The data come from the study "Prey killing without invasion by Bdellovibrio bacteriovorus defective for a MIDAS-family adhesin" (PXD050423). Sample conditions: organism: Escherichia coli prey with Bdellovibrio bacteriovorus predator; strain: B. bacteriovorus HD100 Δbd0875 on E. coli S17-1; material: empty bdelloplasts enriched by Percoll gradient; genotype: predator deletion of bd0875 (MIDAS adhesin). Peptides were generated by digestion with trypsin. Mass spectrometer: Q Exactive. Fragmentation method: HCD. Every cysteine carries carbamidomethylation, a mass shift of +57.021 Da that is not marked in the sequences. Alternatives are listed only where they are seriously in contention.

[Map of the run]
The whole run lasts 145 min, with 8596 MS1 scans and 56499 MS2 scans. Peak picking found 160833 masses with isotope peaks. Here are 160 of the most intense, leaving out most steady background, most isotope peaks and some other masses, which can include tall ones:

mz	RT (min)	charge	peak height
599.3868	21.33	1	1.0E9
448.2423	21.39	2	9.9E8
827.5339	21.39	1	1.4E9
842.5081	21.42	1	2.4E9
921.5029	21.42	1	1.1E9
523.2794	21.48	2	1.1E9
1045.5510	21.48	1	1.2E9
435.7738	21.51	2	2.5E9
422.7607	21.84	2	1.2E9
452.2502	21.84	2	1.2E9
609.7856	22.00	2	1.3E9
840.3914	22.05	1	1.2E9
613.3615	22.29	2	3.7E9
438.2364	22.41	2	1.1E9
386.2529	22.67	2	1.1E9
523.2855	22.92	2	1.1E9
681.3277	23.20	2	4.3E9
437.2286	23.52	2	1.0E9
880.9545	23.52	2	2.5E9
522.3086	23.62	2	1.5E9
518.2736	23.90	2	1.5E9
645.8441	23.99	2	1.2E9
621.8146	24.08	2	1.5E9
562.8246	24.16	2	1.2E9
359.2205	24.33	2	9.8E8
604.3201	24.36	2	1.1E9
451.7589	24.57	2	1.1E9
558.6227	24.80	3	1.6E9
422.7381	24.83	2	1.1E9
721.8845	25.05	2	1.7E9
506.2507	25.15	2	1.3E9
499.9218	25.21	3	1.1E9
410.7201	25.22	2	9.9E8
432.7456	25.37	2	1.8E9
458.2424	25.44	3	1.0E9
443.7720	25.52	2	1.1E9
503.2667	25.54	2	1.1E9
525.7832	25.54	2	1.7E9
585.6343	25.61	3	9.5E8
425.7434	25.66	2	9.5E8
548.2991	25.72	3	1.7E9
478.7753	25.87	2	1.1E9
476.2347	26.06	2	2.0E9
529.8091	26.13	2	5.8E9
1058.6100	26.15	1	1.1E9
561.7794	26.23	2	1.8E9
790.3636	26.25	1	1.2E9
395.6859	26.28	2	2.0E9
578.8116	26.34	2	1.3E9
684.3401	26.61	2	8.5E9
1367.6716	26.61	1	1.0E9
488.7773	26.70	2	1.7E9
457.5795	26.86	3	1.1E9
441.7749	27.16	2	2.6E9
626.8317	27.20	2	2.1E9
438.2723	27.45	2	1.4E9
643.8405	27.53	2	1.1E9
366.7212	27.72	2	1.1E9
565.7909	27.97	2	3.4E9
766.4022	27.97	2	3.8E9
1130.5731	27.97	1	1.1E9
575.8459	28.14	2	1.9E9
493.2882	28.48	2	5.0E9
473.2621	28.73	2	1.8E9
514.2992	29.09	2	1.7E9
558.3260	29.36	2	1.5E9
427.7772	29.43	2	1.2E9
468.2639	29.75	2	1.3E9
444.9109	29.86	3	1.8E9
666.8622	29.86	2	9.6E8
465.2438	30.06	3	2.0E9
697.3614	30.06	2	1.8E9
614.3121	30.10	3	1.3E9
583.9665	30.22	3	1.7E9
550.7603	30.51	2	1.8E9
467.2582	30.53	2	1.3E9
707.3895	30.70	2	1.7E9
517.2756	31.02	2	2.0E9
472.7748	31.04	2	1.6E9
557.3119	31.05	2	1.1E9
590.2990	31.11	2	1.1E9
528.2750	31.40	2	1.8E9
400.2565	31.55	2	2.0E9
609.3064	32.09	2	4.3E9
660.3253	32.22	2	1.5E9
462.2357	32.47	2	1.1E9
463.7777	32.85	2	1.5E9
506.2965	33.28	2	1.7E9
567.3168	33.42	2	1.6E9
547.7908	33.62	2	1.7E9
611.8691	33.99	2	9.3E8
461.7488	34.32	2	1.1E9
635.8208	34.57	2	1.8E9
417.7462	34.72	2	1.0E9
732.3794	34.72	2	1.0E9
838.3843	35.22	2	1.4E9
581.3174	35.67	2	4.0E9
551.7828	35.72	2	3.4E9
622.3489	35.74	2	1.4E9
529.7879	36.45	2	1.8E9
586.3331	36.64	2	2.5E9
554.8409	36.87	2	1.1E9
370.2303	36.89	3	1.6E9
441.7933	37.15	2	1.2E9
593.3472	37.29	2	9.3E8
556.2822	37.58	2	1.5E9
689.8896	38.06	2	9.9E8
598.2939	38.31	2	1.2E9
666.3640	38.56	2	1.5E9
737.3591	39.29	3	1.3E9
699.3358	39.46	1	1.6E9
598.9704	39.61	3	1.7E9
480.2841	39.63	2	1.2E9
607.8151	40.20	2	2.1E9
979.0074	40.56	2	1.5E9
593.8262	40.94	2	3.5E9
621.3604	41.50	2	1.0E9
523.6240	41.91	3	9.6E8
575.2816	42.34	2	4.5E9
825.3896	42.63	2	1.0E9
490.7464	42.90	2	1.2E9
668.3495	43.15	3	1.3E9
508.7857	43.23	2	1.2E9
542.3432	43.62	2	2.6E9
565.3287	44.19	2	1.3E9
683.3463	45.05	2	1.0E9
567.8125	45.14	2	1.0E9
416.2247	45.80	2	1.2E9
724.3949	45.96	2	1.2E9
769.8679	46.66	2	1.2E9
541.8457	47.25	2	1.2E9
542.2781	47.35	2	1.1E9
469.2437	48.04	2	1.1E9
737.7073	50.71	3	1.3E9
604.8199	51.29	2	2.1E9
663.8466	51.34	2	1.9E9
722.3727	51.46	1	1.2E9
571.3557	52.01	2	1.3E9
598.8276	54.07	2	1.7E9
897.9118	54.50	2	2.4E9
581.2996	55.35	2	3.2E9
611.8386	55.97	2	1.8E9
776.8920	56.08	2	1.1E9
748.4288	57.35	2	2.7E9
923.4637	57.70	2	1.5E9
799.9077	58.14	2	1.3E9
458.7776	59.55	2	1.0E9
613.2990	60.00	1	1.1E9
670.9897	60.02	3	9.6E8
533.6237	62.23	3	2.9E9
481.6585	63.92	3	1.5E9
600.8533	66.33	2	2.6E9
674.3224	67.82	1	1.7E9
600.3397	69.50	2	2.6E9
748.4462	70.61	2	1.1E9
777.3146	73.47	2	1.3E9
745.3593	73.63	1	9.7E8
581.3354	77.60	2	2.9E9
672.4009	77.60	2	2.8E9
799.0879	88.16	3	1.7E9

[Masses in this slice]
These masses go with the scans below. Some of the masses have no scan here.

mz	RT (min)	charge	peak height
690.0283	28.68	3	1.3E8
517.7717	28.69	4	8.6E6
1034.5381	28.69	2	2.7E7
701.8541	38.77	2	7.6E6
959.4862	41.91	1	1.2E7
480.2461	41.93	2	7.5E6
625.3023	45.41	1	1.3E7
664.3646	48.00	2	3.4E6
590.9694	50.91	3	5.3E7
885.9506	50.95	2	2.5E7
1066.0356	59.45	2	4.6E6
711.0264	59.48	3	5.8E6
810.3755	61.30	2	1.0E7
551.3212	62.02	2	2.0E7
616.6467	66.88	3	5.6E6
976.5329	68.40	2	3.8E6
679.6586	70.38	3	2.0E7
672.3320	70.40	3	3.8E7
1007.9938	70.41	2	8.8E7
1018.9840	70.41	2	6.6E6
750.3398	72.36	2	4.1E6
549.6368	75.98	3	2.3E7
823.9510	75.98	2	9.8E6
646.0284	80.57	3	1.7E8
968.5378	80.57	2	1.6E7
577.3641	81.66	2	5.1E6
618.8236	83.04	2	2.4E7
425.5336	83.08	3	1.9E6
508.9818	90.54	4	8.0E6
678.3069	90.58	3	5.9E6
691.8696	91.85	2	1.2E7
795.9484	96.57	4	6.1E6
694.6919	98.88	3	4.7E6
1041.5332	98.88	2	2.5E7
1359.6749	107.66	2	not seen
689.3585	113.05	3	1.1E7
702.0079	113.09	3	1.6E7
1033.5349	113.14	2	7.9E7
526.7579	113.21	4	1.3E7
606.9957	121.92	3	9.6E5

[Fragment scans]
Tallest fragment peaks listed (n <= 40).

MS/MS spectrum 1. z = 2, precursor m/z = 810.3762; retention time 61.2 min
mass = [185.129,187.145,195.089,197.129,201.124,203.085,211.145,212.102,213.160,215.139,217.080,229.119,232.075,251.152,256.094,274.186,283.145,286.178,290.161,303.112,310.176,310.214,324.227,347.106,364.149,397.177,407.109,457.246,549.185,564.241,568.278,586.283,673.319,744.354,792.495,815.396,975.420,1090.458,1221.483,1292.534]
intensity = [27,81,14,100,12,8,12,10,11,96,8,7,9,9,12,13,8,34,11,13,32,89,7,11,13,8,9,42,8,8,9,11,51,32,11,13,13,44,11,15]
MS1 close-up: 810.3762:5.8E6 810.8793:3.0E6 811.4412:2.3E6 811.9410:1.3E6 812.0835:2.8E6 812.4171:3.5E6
Suggested sequence: ITLAMDCAASEFYK (high, 99%)
Assigned peaks:
y2+	310.18
y3+	457.25
y4+	586.28
y5+	673.32
y6+	744.35
y7+	815.40
y8+	975.42
y9+	1090.46
y10+	1221.48
y11+	1292.53
b2+	215.14
y4-H2O+	568.28
b2-H2O+	197.13
b3-H2O+	310.21
a2+	187.15
int(LA)	185.13
int(AM)	203.09
int(SE)	217.08
int(CA)	232.08
int(TLA)	286.18
int(CAA)	303.11
int(SEF)	364.15

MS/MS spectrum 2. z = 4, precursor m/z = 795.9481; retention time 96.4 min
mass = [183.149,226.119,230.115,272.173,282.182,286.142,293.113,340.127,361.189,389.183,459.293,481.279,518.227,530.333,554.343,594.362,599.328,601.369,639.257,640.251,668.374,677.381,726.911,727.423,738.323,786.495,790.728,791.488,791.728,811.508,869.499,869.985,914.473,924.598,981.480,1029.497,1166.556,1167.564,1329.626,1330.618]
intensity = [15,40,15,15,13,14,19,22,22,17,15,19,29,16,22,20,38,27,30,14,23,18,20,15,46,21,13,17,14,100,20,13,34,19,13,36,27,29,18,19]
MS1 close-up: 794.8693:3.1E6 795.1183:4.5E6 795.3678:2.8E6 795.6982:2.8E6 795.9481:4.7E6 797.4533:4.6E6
Suggested sequence: RIGQVKDENITVVWVPGAYELPLAAGALAK picked at isotope +2 (fairly high, 90%)
Assigned peaks:
y5+	459.29
y6+	530.33
y7+	601.37
y9+	811.51
y10+	924.60
b5+	554.34
b12++	677.38
b13++	726.91
b12-H2O++	668.37
int(PGA)	226.12
int(PLA)	282.18
int(PGAY)	389.18
int(PLAAGA)	481.28
int(PGAYE)	518.23

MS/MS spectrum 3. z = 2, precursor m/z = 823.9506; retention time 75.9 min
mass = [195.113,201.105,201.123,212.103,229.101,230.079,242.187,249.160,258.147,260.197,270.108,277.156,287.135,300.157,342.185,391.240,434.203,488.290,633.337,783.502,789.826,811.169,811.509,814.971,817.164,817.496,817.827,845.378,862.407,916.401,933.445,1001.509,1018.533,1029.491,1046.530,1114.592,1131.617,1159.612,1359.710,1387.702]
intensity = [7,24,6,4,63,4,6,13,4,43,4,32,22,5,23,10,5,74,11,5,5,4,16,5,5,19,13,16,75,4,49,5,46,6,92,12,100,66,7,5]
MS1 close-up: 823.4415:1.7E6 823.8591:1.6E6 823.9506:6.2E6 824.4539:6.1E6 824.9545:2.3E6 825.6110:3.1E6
Suggested sequence: RFSLEGGDALIPMLK (high, 99%)
Assigned peaks:
y2+	260.20
y3+	391.24
y4+	488.29
b5+	633.34
b8+	862.41
b9+	933.45
b10+	1046.53
b11+	1159.61
b13+	1387.70
y2-H2O+	242.19
b8-NH3+	845.38
a10+	1018.53
a11+	1131.62
a13+	1359.71
int(PM-CO)	201.11
int(SL)	201.12
int(PM)	229.10
int(GGD)	230.08
int(LEG)	300.16
int(IPM)	342.19

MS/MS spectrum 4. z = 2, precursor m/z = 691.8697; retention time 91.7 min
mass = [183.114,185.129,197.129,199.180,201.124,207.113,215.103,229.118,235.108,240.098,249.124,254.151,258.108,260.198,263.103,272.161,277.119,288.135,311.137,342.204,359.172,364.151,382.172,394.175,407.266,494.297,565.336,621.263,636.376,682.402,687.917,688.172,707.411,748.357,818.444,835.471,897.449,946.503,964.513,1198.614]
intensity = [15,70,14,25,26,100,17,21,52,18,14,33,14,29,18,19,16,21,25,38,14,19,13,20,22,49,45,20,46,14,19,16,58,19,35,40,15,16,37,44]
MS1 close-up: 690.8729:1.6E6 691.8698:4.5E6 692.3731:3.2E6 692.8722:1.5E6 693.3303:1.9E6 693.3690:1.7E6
Suggested sequence: AISFEQAAASFLK (high, 99%)
Assigned peaks:
y2+	260.20
y3+	407.27
y4+	494.30
y5+	565.34
y6+	636.38
y7+	707.41
y8+	835.47
y9+	964.51
y11+	1198.61
b2+	185.13
b3+	272.16
y8-NH3+	818.44
y9-H2O+	946.50
b3-H2O+	254.15
int(IS-H2O)	183.11
int(IS)	201.12
int(SF-CO)	207.11
int(SF)	235.11
int(EQ-H2O)	240.10
int(FE-CO)	249.12
int(EQ)	258.11
int(FE)	277.12
int(SFE)	364.15

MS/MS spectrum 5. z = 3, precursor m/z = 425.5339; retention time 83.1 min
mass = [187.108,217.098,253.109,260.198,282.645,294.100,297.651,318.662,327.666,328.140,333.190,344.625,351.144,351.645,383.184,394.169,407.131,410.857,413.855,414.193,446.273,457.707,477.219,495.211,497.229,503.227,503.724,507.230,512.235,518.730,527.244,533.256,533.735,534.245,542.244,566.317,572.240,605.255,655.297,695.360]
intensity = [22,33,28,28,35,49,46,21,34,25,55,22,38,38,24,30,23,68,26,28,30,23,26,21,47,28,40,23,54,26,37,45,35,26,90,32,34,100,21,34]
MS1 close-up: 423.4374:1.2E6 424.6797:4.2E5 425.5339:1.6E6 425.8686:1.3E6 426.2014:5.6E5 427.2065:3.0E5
Suggested sequence: FNWETLIASR, carrying a calcium ion in place of two protons (+37.947 Da) at an undetermined site (low, 40%)
Assigned peaks:
y3+	333.19
y4+	446.27
y7++	414.19
y8++	507.23

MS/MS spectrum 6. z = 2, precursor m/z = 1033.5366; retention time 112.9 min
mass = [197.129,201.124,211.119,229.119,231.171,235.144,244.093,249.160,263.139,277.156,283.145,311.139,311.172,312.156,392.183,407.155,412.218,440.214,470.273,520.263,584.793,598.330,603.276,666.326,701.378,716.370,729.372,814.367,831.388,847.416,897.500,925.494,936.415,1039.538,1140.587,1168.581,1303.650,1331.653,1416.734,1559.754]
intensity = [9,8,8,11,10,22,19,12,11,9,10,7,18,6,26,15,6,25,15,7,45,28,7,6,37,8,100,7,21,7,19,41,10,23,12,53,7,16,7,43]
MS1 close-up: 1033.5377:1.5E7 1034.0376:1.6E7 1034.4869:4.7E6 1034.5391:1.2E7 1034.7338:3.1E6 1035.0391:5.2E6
Suggested sequence: ARLEQMPVNEYLDLYVI (high, 99%)
Assigned peaks:
y2+	231.17
b4+	470.27
b5+	598.33
b6+	729.37
b8+	925.49
b9+	1039.54
b10+	1168.58
b10++	584.79
b11+	1331.65
b11++	666.33
b13+	1559.75
b2-NH3+	211.12
a6+	701.38
a8+	897.50
a10+	1140.59
a11+	1303.65
int(PV)	197.13
int(LD-CO)	201.12
int(LD)	229.12
int(YV-CO)	235.14
int(NE)	244.09
int(YL-CO)	249.16
int(YV)	263.14
int(YL)	277.16
int(PVN)	311.17
int(YLD)	392.18
int(NEY)	407.16
int(PVNE)	440.21
int(PVNEY)	603.28

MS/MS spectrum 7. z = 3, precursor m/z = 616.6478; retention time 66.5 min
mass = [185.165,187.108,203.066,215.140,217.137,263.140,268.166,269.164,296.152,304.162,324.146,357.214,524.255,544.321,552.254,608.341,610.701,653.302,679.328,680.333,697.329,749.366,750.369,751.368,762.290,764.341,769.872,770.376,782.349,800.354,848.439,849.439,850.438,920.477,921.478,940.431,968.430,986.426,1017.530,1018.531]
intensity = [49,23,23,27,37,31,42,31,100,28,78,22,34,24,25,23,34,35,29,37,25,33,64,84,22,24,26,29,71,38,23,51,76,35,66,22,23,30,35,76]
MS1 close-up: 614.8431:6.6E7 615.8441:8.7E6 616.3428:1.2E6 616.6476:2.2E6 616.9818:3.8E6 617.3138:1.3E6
Suggested sequence: no reliable match

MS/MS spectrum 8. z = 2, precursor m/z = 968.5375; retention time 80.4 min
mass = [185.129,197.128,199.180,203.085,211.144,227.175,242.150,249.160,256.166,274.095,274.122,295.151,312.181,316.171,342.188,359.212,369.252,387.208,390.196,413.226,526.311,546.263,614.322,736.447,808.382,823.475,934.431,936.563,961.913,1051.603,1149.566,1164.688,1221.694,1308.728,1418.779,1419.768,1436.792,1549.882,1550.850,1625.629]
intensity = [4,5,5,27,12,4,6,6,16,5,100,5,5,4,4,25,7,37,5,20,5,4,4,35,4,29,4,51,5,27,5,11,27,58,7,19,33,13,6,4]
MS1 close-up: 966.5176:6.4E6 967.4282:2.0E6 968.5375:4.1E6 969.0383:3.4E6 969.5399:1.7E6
Suggested sequence: MAALIQSGLDLSPIITHR (high, 99%)
Assigned peaks:
y2+	312.18
y3+	413.23
y4+	526.31
y6+	736.45
y7+	823.48
y8+	936.56
y9+	1051.60
y10+	1164.69
y11+	1221.69
y12+	1308.73
y13+	1436.79
y14+	1549.88
b2+	203.09
b3+	274.12
b4+	387.21
y2-NH3+	295.15
y13-H2O+	1418.78
y13-NH3+	1419.77
a4+	359.21
int(AL)	185.13
int(LI-CO)	199.18
int(PI)	211.14
int(LI)	227.18
int(IQ)	242.15
int(AAL)	256.17
int(AALI)	369.25

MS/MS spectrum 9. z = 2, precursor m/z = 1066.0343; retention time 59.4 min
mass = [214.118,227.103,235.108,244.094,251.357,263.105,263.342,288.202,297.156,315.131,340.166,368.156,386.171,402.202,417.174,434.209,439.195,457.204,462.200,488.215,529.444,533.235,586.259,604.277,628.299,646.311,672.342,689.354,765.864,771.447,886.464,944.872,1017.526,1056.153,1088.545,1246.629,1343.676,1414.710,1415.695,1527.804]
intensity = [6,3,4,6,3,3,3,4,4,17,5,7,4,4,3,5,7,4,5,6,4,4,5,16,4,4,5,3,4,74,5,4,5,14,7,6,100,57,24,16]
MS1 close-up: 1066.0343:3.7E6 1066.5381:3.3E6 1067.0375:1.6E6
Suggested sequence: AAAGADFIAPSAAMDGQVQAIR (fairly high, 95%)
Assigned peaks:
y2+	288.20
y7+	771.45
y8+	886.46
y9+	1017.53
y10+	1088.55
y12+	1246.63
y13+	1343.68
y13++	672.34
y14+	1414.71
y15+	1527.80
b3+	214.12
b6+	457.20
b7+	604.28
b6-H2O+	439.20
b7-H2O+	586.26
int(DF-CO)	235.11
int(GAD)	244.09
int(DF)	263.11
int(AGAD)	315.13

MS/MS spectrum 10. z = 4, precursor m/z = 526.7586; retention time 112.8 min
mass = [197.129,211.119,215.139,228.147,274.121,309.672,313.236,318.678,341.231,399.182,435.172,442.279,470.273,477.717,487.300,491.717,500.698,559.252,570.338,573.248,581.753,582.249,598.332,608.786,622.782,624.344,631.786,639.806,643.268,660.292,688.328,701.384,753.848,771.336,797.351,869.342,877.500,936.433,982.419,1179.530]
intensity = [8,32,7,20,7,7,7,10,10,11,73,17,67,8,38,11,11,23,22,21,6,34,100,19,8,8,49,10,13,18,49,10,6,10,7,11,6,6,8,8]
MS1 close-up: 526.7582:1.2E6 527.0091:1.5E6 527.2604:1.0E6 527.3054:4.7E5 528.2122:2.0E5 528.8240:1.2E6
Suggested sequence: ARLEQMPVNEYLDLYVI and a calcium ion in place of two protons (+37.947 Da), position not fixed by the fragments (low, 40%)
Assigned peaks:
y5+	660.29
y7+	936.43
y9+	1179.53
b2+	228.15
b3+	341.23
b4+	470.27
b5+	598.33
b2-NH3+	211.12
a3+	313.24
a4+	442.28
a5+	570.34

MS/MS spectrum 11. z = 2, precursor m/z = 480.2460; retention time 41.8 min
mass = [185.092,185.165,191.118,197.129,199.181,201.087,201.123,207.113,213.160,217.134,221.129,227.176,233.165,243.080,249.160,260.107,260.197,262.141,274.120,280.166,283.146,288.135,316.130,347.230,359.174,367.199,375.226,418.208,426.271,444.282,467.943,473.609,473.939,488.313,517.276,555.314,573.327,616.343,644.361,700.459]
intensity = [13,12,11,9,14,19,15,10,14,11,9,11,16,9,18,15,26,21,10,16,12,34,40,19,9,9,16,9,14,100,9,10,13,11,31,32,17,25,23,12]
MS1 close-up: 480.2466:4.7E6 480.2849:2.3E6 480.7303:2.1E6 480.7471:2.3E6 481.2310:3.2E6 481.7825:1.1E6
Suggested sequence: [-17.0265]-QGFAEPSLK (high, 99%)
Assigned peaks:
y2+	260.20
y3+	347.23
y4+	444.28
y5+	573.33
y6+	644.36
b3+	316.13
y4-H2O+	426.27
y5-H2O+	555.31
a3+	288.14
int(PS)	185.09
int(AE)	201.09
int(SL)	201.12

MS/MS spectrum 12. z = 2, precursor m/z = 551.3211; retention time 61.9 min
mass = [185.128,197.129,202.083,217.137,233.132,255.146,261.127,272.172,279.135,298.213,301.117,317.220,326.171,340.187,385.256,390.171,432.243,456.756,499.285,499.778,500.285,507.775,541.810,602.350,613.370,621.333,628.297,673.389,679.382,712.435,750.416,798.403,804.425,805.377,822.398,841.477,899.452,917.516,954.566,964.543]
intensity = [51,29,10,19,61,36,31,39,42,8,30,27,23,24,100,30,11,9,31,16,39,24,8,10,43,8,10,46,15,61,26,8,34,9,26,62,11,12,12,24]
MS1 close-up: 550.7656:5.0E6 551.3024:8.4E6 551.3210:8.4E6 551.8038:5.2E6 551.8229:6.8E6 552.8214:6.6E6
Suggested sequence: ALLMAGLDGIK (high, 99%)
Assigned peaks:
y3+	317.22
y4+	432.24
y6+	602.35
y7+	673.39
y8+	804.43
y9+	917.52
b2+	185.13
b3+	298.21
b5+	500.29

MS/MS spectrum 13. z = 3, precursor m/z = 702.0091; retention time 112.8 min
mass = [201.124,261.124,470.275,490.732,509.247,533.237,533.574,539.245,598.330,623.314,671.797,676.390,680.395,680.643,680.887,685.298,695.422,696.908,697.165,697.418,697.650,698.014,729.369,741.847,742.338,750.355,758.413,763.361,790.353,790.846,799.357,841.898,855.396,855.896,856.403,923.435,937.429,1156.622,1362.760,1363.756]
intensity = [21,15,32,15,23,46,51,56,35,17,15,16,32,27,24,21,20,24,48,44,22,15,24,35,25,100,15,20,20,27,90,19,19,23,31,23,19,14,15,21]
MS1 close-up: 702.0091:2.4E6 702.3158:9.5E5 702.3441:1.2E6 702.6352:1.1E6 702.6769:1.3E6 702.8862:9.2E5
Compared with scan 6, the neutral mass is about 37.95 Da heavier. Shared peaks include that scan's b4+, b5+ and b6+. Moved by the same mass, divided by the ion's charge: that scan's b11++ to 685.30.
Suggested sequence: ARLEQMPVNEYLDLYVI + a calcium ion in place of two protons (+37.947 Da) (site open) (fairly high, 90%)
Assigned peaks:
b4+	470.28
b5+	598.33
b6+	729.37
b11++	685.30
b12++	741.85
b13++	799.36
b14++	855.90
b15++	937.43
b13-H2O++	790.35
b13-NH3++	790.85
b14++ M+1	856.40

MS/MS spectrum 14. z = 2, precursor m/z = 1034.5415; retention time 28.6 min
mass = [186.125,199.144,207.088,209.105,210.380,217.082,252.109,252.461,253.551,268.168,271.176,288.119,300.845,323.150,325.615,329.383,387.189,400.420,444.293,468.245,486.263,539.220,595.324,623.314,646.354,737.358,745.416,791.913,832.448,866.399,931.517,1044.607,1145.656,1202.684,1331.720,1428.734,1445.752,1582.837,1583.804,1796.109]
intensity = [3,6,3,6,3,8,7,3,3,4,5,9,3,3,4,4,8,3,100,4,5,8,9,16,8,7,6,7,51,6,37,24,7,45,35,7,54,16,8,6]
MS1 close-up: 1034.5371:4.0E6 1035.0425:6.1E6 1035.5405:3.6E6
Suggested sequence: VVSEAHNEGTIVSVSDGVIR (high, 99%)
Assigned peaks:
y4+	444.29
y6+	646.35
y7+	745.42
y8+	832.45
y9+	931.52
y10+	1044.61
y11+	1145.66
y12+	1202.68
y13+	1331.72
y14+	1445.75
y15+	1582.84
y15++	791.91
b2+	199.14
b5+	486.26
b6+	623.31
b7+	737.36
b8+	866.40
y2-NH3+	271.18
y14-NH3+	1428.73
b3-H2O+	268.17
b5-H2O+	468.25
a6+	595.32
int(AH)	209.11
int(SE)	217.08
int(HN)	252.11
int(SEA)	288.12
int(VSEA)	387.19

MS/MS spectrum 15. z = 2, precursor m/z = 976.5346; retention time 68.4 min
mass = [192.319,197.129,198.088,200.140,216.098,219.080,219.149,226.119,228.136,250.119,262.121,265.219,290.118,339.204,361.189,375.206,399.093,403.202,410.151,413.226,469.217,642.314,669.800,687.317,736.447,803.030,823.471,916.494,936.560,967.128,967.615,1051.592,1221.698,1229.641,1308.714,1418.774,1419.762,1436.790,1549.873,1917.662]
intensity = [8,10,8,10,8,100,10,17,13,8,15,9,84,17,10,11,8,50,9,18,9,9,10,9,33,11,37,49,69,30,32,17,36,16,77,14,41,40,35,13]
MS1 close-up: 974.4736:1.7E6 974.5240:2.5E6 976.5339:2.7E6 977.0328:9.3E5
Against scan 8, this peptide measures about 15.99 Da heavier. Shared peaks include scan 8's y3+, y6+, y8+, y9+, y11+, y13+ and y14+. Shifted by that mass: that scan's b2+ to 219.08, b3+ to 290.12, b4+ to 403.20.
Suggested sequence: M[+15.9949]AALIQSGLDLSPIITHR (high, 99%)
Assigned peaks:
y3+	413.23
y6+	736.45
y8+	936.56
y9+	1051.59
y11+	1221.70
y13+	1436.79
y14+	1549.87
b2+	219.08
b3+	290.12
b4+	403.20
y13-H2O+	1418.77
y13-NH3+	1419.76
b3-CH4SO+	226.12
b4-CH4SO+	339.20
a3+	262.12
a4+	375.21
int(QS-H2O)	198.09
int(QS)	216.10

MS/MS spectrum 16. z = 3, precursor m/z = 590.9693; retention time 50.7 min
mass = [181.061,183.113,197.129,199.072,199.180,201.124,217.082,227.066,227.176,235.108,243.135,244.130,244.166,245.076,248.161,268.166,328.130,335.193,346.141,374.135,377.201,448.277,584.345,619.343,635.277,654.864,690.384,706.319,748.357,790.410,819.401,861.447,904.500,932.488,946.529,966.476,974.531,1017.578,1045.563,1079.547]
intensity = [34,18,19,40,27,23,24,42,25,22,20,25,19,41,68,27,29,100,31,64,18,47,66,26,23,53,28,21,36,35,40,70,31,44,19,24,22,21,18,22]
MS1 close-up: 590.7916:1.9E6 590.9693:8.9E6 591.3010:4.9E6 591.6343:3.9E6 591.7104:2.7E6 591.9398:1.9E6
Suggested sequence: EDFAAYRDELIISTK (high, 99%)
Assigned peaks:
y2+	248.16
y3+	335.19
y4+	448.28
y10++	619.34
y11++	654.86
y12++	690.38
b2+	245.08
b2-H2O+	227.07
b3-H2O+	374.14
a2+	217.08

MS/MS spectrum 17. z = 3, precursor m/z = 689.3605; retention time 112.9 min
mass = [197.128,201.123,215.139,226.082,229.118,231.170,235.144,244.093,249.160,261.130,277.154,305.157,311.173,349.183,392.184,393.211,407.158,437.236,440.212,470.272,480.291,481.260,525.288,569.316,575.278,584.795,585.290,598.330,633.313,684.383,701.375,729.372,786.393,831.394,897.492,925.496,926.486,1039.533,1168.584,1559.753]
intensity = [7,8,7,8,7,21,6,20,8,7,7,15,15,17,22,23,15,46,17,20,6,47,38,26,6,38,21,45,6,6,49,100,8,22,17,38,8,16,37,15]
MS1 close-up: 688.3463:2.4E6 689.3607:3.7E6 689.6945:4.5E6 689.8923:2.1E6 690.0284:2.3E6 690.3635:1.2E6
The same neutral mass as scan 6, in a different charge state and at about the same time. The peaks in common include scan 6's b5+, b6+, b8+, b9+, b10+, b10++, b13+ and y2+.
Suggested sequence: ARLEQMPVNEYLDLYVI (high, 99%)
Assigned peaks:
y2+	231.17
b4+	470.27
b5+	598.33
b6+	729.37
b8+	925.50
b9+	1039.53
b10+	1168.58
b10++	584.80
b13+	1559.75
a6+	701.38
a8+	897.49
int(PVN)	311.17
int(YLD)	392.18
int(NEY)	407.16
int(PVNE)	440.21

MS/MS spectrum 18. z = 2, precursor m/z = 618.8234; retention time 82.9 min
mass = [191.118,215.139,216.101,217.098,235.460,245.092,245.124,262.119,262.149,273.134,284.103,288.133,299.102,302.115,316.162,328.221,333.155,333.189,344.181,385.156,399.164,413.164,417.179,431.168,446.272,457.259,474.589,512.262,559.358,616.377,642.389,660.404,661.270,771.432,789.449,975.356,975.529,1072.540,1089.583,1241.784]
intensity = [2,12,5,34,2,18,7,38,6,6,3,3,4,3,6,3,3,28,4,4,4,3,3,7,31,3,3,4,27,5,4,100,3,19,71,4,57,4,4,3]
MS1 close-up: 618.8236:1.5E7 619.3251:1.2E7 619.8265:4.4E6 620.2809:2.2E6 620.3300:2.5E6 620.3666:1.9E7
Suggested sequence: FNWETLIASR (high, 99%)
Assigned peaks:
y2+	262.15
y3+	333.19
y4+	446.27
y5+	559.36
y6+	660.40
y7+	789.45
y8+	975.53
y9+	1089.58
b2+	262.12
y2-NH3+	245.12
y3-NH3+	316.16
y6-H2O+	642.39
y7-H2O+	771.43
y9-NH3+	1072.54
b2-NH3+	245.09
b3-NH3+	431.17
b5-NH3+	661.27
int(TL)	215.14
int(TLI)	328.22
int(ETL)	344.18
int(WET-H2O)	399.16
int(WET)	417.18

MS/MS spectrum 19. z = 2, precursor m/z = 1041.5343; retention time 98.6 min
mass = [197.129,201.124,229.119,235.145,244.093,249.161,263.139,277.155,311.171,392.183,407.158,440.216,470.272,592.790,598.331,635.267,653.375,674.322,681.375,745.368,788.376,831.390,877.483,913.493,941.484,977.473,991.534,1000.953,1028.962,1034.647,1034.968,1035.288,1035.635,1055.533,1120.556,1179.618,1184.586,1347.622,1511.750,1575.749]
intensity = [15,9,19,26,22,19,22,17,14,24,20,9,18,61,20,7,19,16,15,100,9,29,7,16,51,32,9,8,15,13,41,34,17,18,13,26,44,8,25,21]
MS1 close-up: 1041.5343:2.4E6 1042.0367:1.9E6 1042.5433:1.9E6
Relative to scan 17, this peptide measures about 15.99 Da heavier. Shared peaks include that scan's b4+ and b5+. Shifted by that mass, divided by the ion's charge: that scan's b6+ to 745.37, b8+ to 941.48, b9+ to 1055.53, b10+ to 1184.59, b10++ to 592.79.
Suggested sequence: ARLEQM[+15.9949]PVNEYLDLYVI (high, 99%)
Assigned peaks:
b4+	470.27
b5+	598.33
b6+	745.37
b8+	941.48
b9+	1055.53
b10+	1184.59
b10++	592.79
b11++	674.32
b13+	1575.75
b13++	788.38
b9-CH4SO+	991.53
b13-CH4SO+	1511.75
a8+	913.49
int(PV)	197.13
int(LD-CO)	201.12
int(LD)	229.12
int(YV-CO)	235.15
int(NE)	244.09
int(YL-CO)	249.16
int(YV)	263.14
int(YL)	277.16
int(PVN)	311.17
int(YLD)	392.18
int(NEY)	407.16
int(PVNE)	440.22

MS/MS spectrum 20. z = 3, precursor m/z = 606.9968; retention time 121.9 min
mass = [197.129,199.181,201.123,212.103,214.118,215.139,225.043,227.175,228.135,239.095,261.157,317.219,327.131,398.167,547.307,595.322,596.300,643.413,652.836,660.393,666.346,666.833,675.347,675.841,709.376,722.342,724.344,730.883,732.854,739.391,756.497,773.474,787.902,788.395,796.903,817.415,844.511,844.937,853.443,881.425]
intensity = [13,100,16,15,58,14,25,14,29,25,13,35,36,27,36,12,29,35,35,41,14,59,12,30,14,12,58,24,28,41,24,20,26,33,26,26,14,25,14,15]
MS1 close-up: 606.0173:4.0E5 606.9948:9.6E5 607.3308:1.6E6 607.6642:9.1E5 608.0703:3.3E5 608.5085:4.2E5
Suggested sequence: not identified

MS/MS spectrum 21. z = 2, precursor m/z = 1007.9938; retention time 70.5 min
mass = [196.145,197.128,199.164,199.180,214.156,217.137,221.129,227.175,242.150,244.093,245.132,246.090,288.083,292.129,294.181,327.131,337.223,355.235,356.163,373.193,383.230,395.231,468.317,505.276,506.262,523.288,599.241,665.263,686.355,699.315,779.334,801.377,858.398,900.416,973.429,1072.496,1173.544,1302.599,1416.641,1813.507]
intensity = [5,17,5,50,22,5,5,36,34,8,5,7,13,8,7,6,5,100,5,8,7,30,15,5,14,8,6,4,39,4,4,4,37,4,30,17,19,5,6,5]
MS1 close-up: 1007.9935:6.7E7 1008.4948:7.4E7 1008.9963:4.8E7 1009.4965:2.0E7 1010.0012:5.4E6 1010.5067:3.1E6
Suggested sequence: LIQLMNETVDGDYQTFK (high, 99%)
Assigned peaks:
y2+	294.18
y3+	395.23
y4+	523.29
y5+	686.36
y6+	801.38
y7+	858.40
y8+	973.43
y9+	1072.50
y10+	1173.54
y11+	1302.60
y12+	1416.64
b2+	227.18
b3+	355.24
b4+	468.32
y4-H2O+	505.28
y4-NH3+	506.26
b3-H2O+	337.22
a2+	199.18
int(IQ-CO)	214.16
int(LM-CO)	217.14
int(IQ)	242.15
int(NE)	244.09
int(LM)	245.13
int(MN)	246.09
int(DGD)	288.08
int(YQ)	292.13
int(QLM)	373.19

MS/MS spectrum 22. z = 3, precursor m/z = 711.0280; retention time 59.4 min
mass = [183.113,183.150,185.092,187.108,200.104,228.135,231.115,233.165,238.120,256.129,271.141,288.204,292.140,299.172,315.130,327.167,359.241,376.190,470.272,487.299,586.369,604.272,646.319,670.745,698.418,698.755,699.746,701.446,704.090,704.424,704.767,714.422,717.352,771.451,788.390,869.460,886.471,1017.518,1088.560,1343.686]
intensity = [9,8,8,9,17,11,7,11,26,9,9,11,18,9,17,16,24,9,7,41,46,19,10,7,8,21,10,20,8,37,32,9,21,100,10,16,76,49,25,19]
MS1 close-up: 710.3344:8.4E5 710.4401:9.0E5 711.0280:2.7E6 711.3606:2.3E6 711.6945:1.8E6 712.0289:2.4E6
Same neutral mass as scan 9, in a different charge state and at about the same time. Shared peaks include that scan's b7+, y2+, y7+, y8+, y9+, y10+ and y13+.
Suggested sequence: AAAGADFIAPSAAMDGQVQAIR (high, 99%)
Assigned peaks:
y2+	288.20
y3+	359.24
y4+	487.30
y5+	586.37
y6+	714.42
y7+	771.45
y8+	886.47
y9+	1017.52
y10+	1088.56
y13+	1343.69
b4+	271.14
b7+	604.27
b8+	717.35
b9+	788.39
y4-NH3+	470.27
y8-NH3+	869.46
int(PS)	185.09
int(QA)	200.10
int(QV)	228.14
int(APS-H2O)	238.12
int(APS)	256.13
int(VQA)	299.17
int(AGAD)	315.13
int(APSA)	327.17
int(DFI)	376.19

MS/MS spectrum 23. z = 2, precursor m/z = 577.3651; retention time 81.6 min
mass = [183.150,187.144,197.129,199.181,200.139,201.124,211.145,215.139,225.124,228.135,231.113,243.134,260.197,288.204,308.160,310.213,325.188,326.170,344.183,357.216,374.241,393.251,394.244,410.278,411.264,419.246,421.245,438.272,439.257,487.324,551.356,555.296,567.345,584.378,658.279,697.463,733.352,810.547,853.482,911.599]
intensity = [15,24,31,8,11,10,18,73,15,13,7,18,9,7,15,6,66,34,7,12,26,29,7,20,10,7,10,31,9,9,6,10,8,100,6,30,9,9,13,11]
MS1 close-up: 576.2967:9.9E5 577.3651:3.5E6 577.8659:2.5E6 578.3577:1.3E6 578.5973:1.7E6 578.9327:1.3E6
Suggested sequence: ELTLLPLNIK (high, 99%)
Assigned peaks:
y2+	260.20
y3+	374.24
y4+	487.32
y5+	584.38
y6+	697.46
y7+	810.55
y8+	911.60
b2+	243.13
b3+	344.18
y3-NH3+	357.22
b2-H2O+	225.12
b3-H2O+	326.17
b4-H2O+	439.26
a2+	215.14
int(LP-CO)	183.15
int(LN-CO)	200.14
int(LP)	211.15
int(LN)	228.14
int(PLN)	325.19
int(LPLN)	438.27

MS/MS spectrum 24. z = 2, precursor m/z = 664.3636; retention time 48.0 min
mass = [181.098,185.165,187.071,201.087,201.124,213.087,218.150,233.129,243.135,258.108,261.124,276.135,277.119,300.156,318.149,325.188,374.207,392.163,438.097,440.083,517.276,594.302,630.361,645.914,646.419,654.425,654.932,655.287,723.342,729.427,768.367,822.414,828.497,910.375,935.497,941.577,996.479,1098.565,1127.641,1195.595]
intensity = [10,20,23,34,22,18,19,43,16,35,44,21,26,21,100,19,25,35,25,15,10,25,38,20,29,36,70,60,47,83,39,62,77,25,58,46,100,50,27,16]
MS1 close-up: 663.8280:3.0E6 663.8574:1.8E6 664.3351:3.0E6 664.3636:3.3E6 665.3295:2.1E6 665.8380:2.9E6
Suggested sequence: AEGELVVLENVR (high, 99%)
Assigned peaks:
y4+	517.28
y5+	630.36
y6+	729.43
y7+	828.50
y8+	941.58
y10+	1127.64
b2+	201.09
b3+	258.11
int(GEL)	300.16

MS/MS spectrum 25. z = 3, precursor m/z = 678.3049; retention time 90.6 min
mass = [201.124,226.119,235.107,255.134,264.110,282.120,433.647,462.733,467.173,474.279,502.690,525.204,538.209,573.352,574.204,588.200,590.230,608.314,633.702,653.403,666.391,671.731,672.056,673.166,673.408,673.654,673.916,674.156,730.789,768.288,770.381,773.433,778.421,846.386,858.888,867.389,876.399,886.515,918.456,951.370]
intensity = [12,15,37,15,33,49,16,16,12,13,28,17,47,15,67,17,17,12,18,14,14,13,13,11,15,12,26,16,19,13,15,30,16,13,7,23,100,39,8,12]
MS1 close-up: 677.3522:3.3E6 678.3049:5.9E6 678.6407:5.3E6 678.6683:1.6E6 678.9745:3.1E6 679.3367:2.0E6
Suggested sequence: SGHPGAPMGMADIAEVLWR with a calcium ion in place of two protons (+37.947 Da); the site is not settled (low, 40%)
Assigned peaks:
y3+	474.28
y4+	573.35
y6+	773.43
y7+	886.52
y16++	876.40
b3+	282.12
b12++	574.20
b15++	730.79
y16-H2O++	867.39
b3-H2O+	264.11
int(PGA)	226.12

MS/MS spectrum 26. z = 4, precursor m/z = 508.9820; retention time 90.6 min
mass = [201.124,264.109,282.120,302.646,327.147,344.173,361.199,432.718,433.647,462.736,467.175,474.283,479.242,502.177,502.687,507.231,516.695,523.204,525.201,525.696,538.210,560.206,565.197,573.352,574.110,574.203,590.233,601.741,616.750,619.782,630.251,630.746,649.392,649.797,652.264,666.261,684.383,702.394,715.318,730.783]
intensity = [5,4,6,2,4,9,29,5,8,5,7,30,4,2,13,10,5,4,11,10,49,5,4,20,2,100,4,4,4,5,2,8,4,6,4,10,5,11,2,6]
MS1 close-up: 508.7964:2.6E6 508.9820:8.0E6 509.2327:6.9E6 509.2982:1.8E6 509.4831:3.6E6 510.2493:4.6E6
Suggested sequence: SGHPGAPMGMADIAEVLWR + a calcium ion in place of two protons (+37.947 Da) (site open) (fairly high, 90%)
Assigned peaks:
y2+	361.20
y3+	474.28
y4+	573.35
y5+	702.39
y11++	649.80
y12++	715.32
b3+	282.12
b6+	507.23
b7++	302.65
b12++	574.20
b13++	630.75
b14++	666.26
b15++	730.78
y2-NH3+	344.17
y5-H2O+	684.38
b3-H2O+	264.11
b12-H2O++	565.20

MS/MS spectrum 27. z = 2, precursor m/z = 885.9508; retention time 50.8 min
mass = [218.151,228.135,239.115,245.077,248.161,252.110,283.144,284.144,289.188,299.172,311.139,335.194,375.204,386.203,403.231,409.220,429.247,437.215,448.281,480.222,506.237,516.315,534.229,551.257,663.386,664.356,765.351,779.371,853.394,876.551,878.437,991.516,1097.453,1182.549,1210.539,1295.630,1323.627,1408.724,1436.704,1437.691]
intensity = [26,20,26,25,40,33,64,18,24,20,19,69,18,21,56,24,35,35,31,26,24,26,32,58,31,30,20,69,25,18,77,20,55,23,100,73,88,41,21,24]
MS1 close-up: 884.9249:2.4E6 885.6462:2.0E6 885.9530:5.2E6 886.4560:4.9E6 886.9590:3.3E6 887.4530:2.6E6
Same neutral mass as scan 16, in a different charge state and at about the same time. Shared peaks include scan 16's b2+, y2+, y3+ and y4+.
Suggested sequence: EDFAAYRDELIISTK (high, 99%)
Assigned peaks:
y2+	248.16
y3+	335.19
y4+	448.28
b2+	245.08
b5+	534.23
b7+	853.39
b9+	1097.45
b10+	1210.54
b11+	1323.63
b12+	1436.70
a10+	1182.55
a11+	1295.63
int(AYRD)	506.24

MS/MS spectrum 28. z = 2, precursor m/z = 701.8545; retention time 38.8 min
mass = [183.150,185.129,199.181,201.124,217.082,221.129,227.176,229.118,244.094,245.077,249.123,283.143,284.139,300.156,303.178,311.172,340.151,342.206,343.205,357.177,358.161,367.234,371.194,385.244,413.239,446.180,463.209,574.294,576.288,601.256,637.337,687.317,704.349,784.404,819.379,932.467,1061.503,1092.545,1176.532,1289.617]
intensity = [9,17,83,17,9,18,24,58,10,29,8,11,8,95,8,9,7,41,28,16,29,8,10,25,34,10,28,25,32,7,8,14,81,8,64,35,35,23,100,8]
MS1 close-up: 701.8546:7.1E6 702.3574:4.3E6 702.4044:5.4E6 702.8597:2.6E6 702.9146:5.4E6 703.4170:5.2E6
Suggested sequence: IIDELDQICQR (high, 99%)
Assigned peaks:
y2+	303.18
y3+	463.21
y4+	576.29
y5+	704.35
y6+	819.38
y7+	932.47
y8+	1061.50
y9+	1176.53
y10+	1289.62
b2+	227.18
b3+	342.21
y3-NH3+	446.18
y5-NH3+	687.32
a2+	199.18
int(ID-CO)	201.12
int(DE-CO)	217.08
int(ID)	229.12
int(DQ)	244.09
int(DE)	245.08
int(IDE-H2O)	340.15
int(LDQ)	357.18
int(IDE)	358.16

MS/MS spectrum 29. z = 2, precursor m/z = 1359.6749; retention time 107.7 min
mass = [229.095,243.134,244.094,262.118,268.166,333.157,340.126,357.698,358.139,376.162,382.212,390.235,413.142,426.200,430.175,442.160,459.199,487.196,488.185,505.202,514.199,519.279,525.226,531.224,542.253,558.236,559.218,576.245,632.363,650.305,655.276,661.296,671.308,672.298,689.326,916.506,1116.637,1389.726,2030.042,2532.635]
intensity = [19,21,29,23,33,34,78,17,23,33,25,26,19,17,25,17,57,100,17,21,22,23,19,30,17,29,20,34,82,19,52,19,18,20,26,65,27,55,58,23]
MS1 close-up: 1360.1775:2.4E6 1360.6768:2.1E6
Suggested sequence: ENNFALPAVNCVGTDSINAVLETAAK (fairly high, 90%)
Assigned peaks:
y4+	390.24
y5+	519.28
y6+	632.36
y9+	916.51
y11+	1116.64
y14+	1389.73
y20+	2030.04
b2+	244.09
b3+	358.14
b4+	505.20
b5+	576.25
b6+	689.33
b3-H2O+	340.13
b4-H2O+	487.20
b4-NH3+	488.19
b5-H2O+	558.24
b5-NH3+	559.22
b6-H2O+	671.31
b6-NH3+	672.30
int(NN)	229.10
int(LE)	243.13
int(NF)	262.12
int(PAV)	268.17
int(NFA)	333.16
int(NNF)	376.16
int(PAVN)	382.21

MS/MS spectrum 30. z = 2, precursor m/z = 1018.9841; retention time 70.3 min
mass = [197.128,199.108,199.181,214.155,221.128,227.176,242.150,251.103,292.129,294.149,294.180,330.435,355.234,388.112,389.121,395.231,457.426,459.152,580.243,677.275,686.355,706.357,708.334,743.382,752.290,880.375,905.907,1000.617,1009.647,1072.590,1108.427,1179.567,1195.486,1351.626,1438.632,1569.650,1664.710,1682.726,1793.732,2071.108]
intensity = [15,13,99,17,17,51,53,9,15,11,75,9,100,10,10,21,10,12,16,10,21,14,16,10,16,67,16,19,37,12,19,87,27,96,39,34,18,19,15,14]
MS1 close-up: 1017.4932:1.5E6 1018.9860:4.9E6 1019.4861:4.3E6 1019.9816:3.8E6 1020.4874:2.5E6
Relative to scan 21, the neutral mass is about 21.98 Da heavier. The peaks in common include scan 21's b2+, b3+, y2+, y3+ and y5+. Moved by the same mass: scan 21's y7+ to 880.38, y12+ to 1438.63.
Suggested sequence: LIQLMNETVDGDYQTFK plus a sodium ion in place of a proton (+21.982 Da), site not determined (fairly high, 90%)
Assigned peaks:
y2+	294.18
y3+	395.23
y5+	686.36
y7+	880.38
y12+	1438.63
y13+	1569.65
y14+	1682.73
y15++	905.91
b2+	227.18
b3+	355.23
b12+	1351.63
y14-H2O+	1664.71
y15-NH3+	1793.73
a2+	199.18
int(IQ-CO)	214.16
int(IQ)	242.15
int(YQ)	292.13

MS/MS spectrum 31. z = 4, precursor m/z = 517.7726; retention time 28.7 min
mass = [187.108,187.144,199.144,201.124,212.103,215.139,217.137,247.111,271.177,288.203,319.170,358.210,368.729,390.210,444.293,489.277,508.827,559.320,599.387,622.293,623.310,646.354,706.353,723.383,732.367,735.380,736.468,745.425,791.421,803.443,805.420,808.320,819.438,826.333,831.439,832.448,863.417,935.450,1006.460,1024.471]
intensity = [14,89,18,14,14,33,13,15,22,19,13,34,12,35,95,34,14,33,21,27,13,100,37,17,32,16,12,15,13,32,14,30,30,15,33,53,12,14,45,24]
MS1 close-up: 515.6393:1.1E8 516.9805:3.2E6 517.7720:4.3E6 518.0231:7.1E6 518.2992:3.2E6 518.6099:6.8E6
Same neutral mass as scan 14, in a different charge state and at about the same time. The peaks in common include that scan's b2+, b6+, y4+, y6+, y7+ and y8+.
Suggested sequence: VVSEAHNEGTIVSVSDGVIR (fairly high, 90%)
Assigned peaks:
y2+	288.20
y4+	444.29
y5+	559.32
y6+	646.35
y7+	745.43
y8+	832.45
y14++	723.38
b2+	199.14
b6+	623.31
b10+	1024.47
y2-NH3+	271.18
b10-H2O+	1006.46
int(VS)	187.11
int(TI-CO)	187.14
int(TI)	215.14

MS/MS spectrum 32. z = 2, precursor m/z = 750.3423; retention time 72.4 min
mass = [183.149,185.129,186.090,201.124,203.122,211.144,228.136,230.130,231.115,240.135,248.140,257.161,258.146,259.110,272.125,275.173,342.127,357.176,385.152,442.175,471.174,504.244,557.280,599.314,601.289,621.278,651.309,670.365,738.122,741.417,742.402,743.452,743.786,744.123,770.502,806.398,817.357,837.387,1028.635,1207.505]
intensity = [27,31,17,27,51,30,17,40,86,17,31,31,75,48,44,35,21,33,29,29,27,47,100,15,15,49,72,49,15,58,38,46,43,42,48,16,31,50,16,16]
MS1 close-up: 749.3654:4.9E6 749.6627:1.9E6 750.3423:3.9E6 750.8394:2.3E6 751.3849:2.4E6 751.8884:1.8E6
Suggested sequence: QFGSGWWFNDQK (fairly high, 85%)
Assigned peaks:
y2+	275.17
y4+	504.24
y5+	651.31
y6+	837.39
y2-H2O+	257.16
y2-NH3+	258.15
b2-NH3+	259.11
b10-H2O+	1207.51
a2+	248.14

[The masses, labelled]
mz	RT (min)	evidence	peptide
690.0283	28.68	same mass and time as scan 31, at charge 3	VVSEAHNEGTIVSVSDGVIR
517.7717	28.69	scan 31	VVSEAHNEGTIVSVSDGVIR
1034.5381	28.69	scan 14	VVSEAHNEGTIVSVSDGVIR
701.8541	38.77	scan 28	IIDELDQICQR
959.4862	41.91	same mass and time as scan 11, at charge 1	[-17.0265]-QGFAEPSLK
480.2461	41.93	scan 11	[-17.0265]-QGFAEPSLK
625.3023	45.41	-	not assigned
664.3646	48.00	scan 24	AEGELVVLENVR
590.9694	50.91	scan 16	EDFAAYRDELIISTK
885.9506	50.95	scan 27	EDFAAYRDELIISTK
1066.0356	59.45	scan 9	AAAGADFIAPSAAMDGQVQAIR
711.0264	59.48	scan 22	AAAGADFIAPSAAMDGQVQAIR
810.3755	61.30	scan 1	ITLAMDCAASEFYK
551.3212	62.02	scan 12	ALLMAGLDGIK
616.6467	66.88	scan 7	not assigned
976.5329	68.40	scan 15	M[+15.9949]AALIQSGLDLSPIITHR
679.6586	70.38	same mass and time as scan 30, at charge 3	LIQLMNETVDGDYQTFK and a sodium ion in place of a proton (+21.982 Da), position not fixed by the fragments
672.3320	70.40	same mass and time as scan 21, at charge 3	LIQLMNETVDGDYQTFK
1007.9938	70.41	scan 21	LIQLMNETVDGDYQTFK
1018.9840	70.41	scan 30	LIQLMNETVDGDYQTFK plus a sodium ion in place of a proton (+21.982 Da), site not determined
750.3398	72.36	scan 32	QFGSGWWFNDQK
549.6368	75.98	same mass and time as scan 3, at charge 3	RFSLEGGDALIPMLK
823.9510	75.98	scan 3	RFSLEGGDALIPMLK
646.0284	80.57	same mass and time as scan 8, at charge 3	MAALIQSGLDLSPIITHR
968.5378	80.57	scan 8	MAALIQSGLDLSPIITHR
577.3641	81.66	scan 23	ELTLLPLNIK
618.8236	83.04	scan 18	FNWETLIASR
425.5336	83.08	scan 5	FNWETLIASR and a calcium ion in place of two protons (+37.947 Da), position not fixed by the fragments (only a guess)
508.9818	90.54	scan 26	SGHPGAPMGMADIAEVLWR, carrying a calcium ion in place of two protons (+37.947 Da) at an undetermined site
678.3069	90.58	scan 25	SGHPGAPMGMADIAEVLWR plus a calcium ion in place of two protons (+37.947 Da), site not determined (only a guess)
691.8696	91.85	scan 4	AISFEQAAASFLK
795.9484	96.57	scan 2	RIGQVKDENITVVWVPGAYELPLAAGALAK picked at isotope +2
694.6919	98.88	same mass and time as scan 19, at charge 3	ARLEQM[+15.9949]PVNEYLDLYVI
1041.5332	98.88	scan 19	ARLEQM[+15.9949]PVNEYLDLYVI
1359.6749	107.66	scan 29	ENNFALPAVNCVGTDSINAVLETAAK
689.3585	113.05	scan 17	ARLEQMPVNEYLDLYVI
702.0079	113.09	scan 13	ARLEQMPVNEYLDLYVI with a calcium ion in place of two protons (+37.947 Da); the site is not settled
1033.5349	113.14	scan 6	ARLEQMPVNEYLDLYVI
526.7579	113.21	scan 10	ARLEQMPVNEYLDLYVI plus a calcium ion in place of two protons (+37.947 Da), site not determined (only a guess)
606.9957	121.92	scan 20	not assigned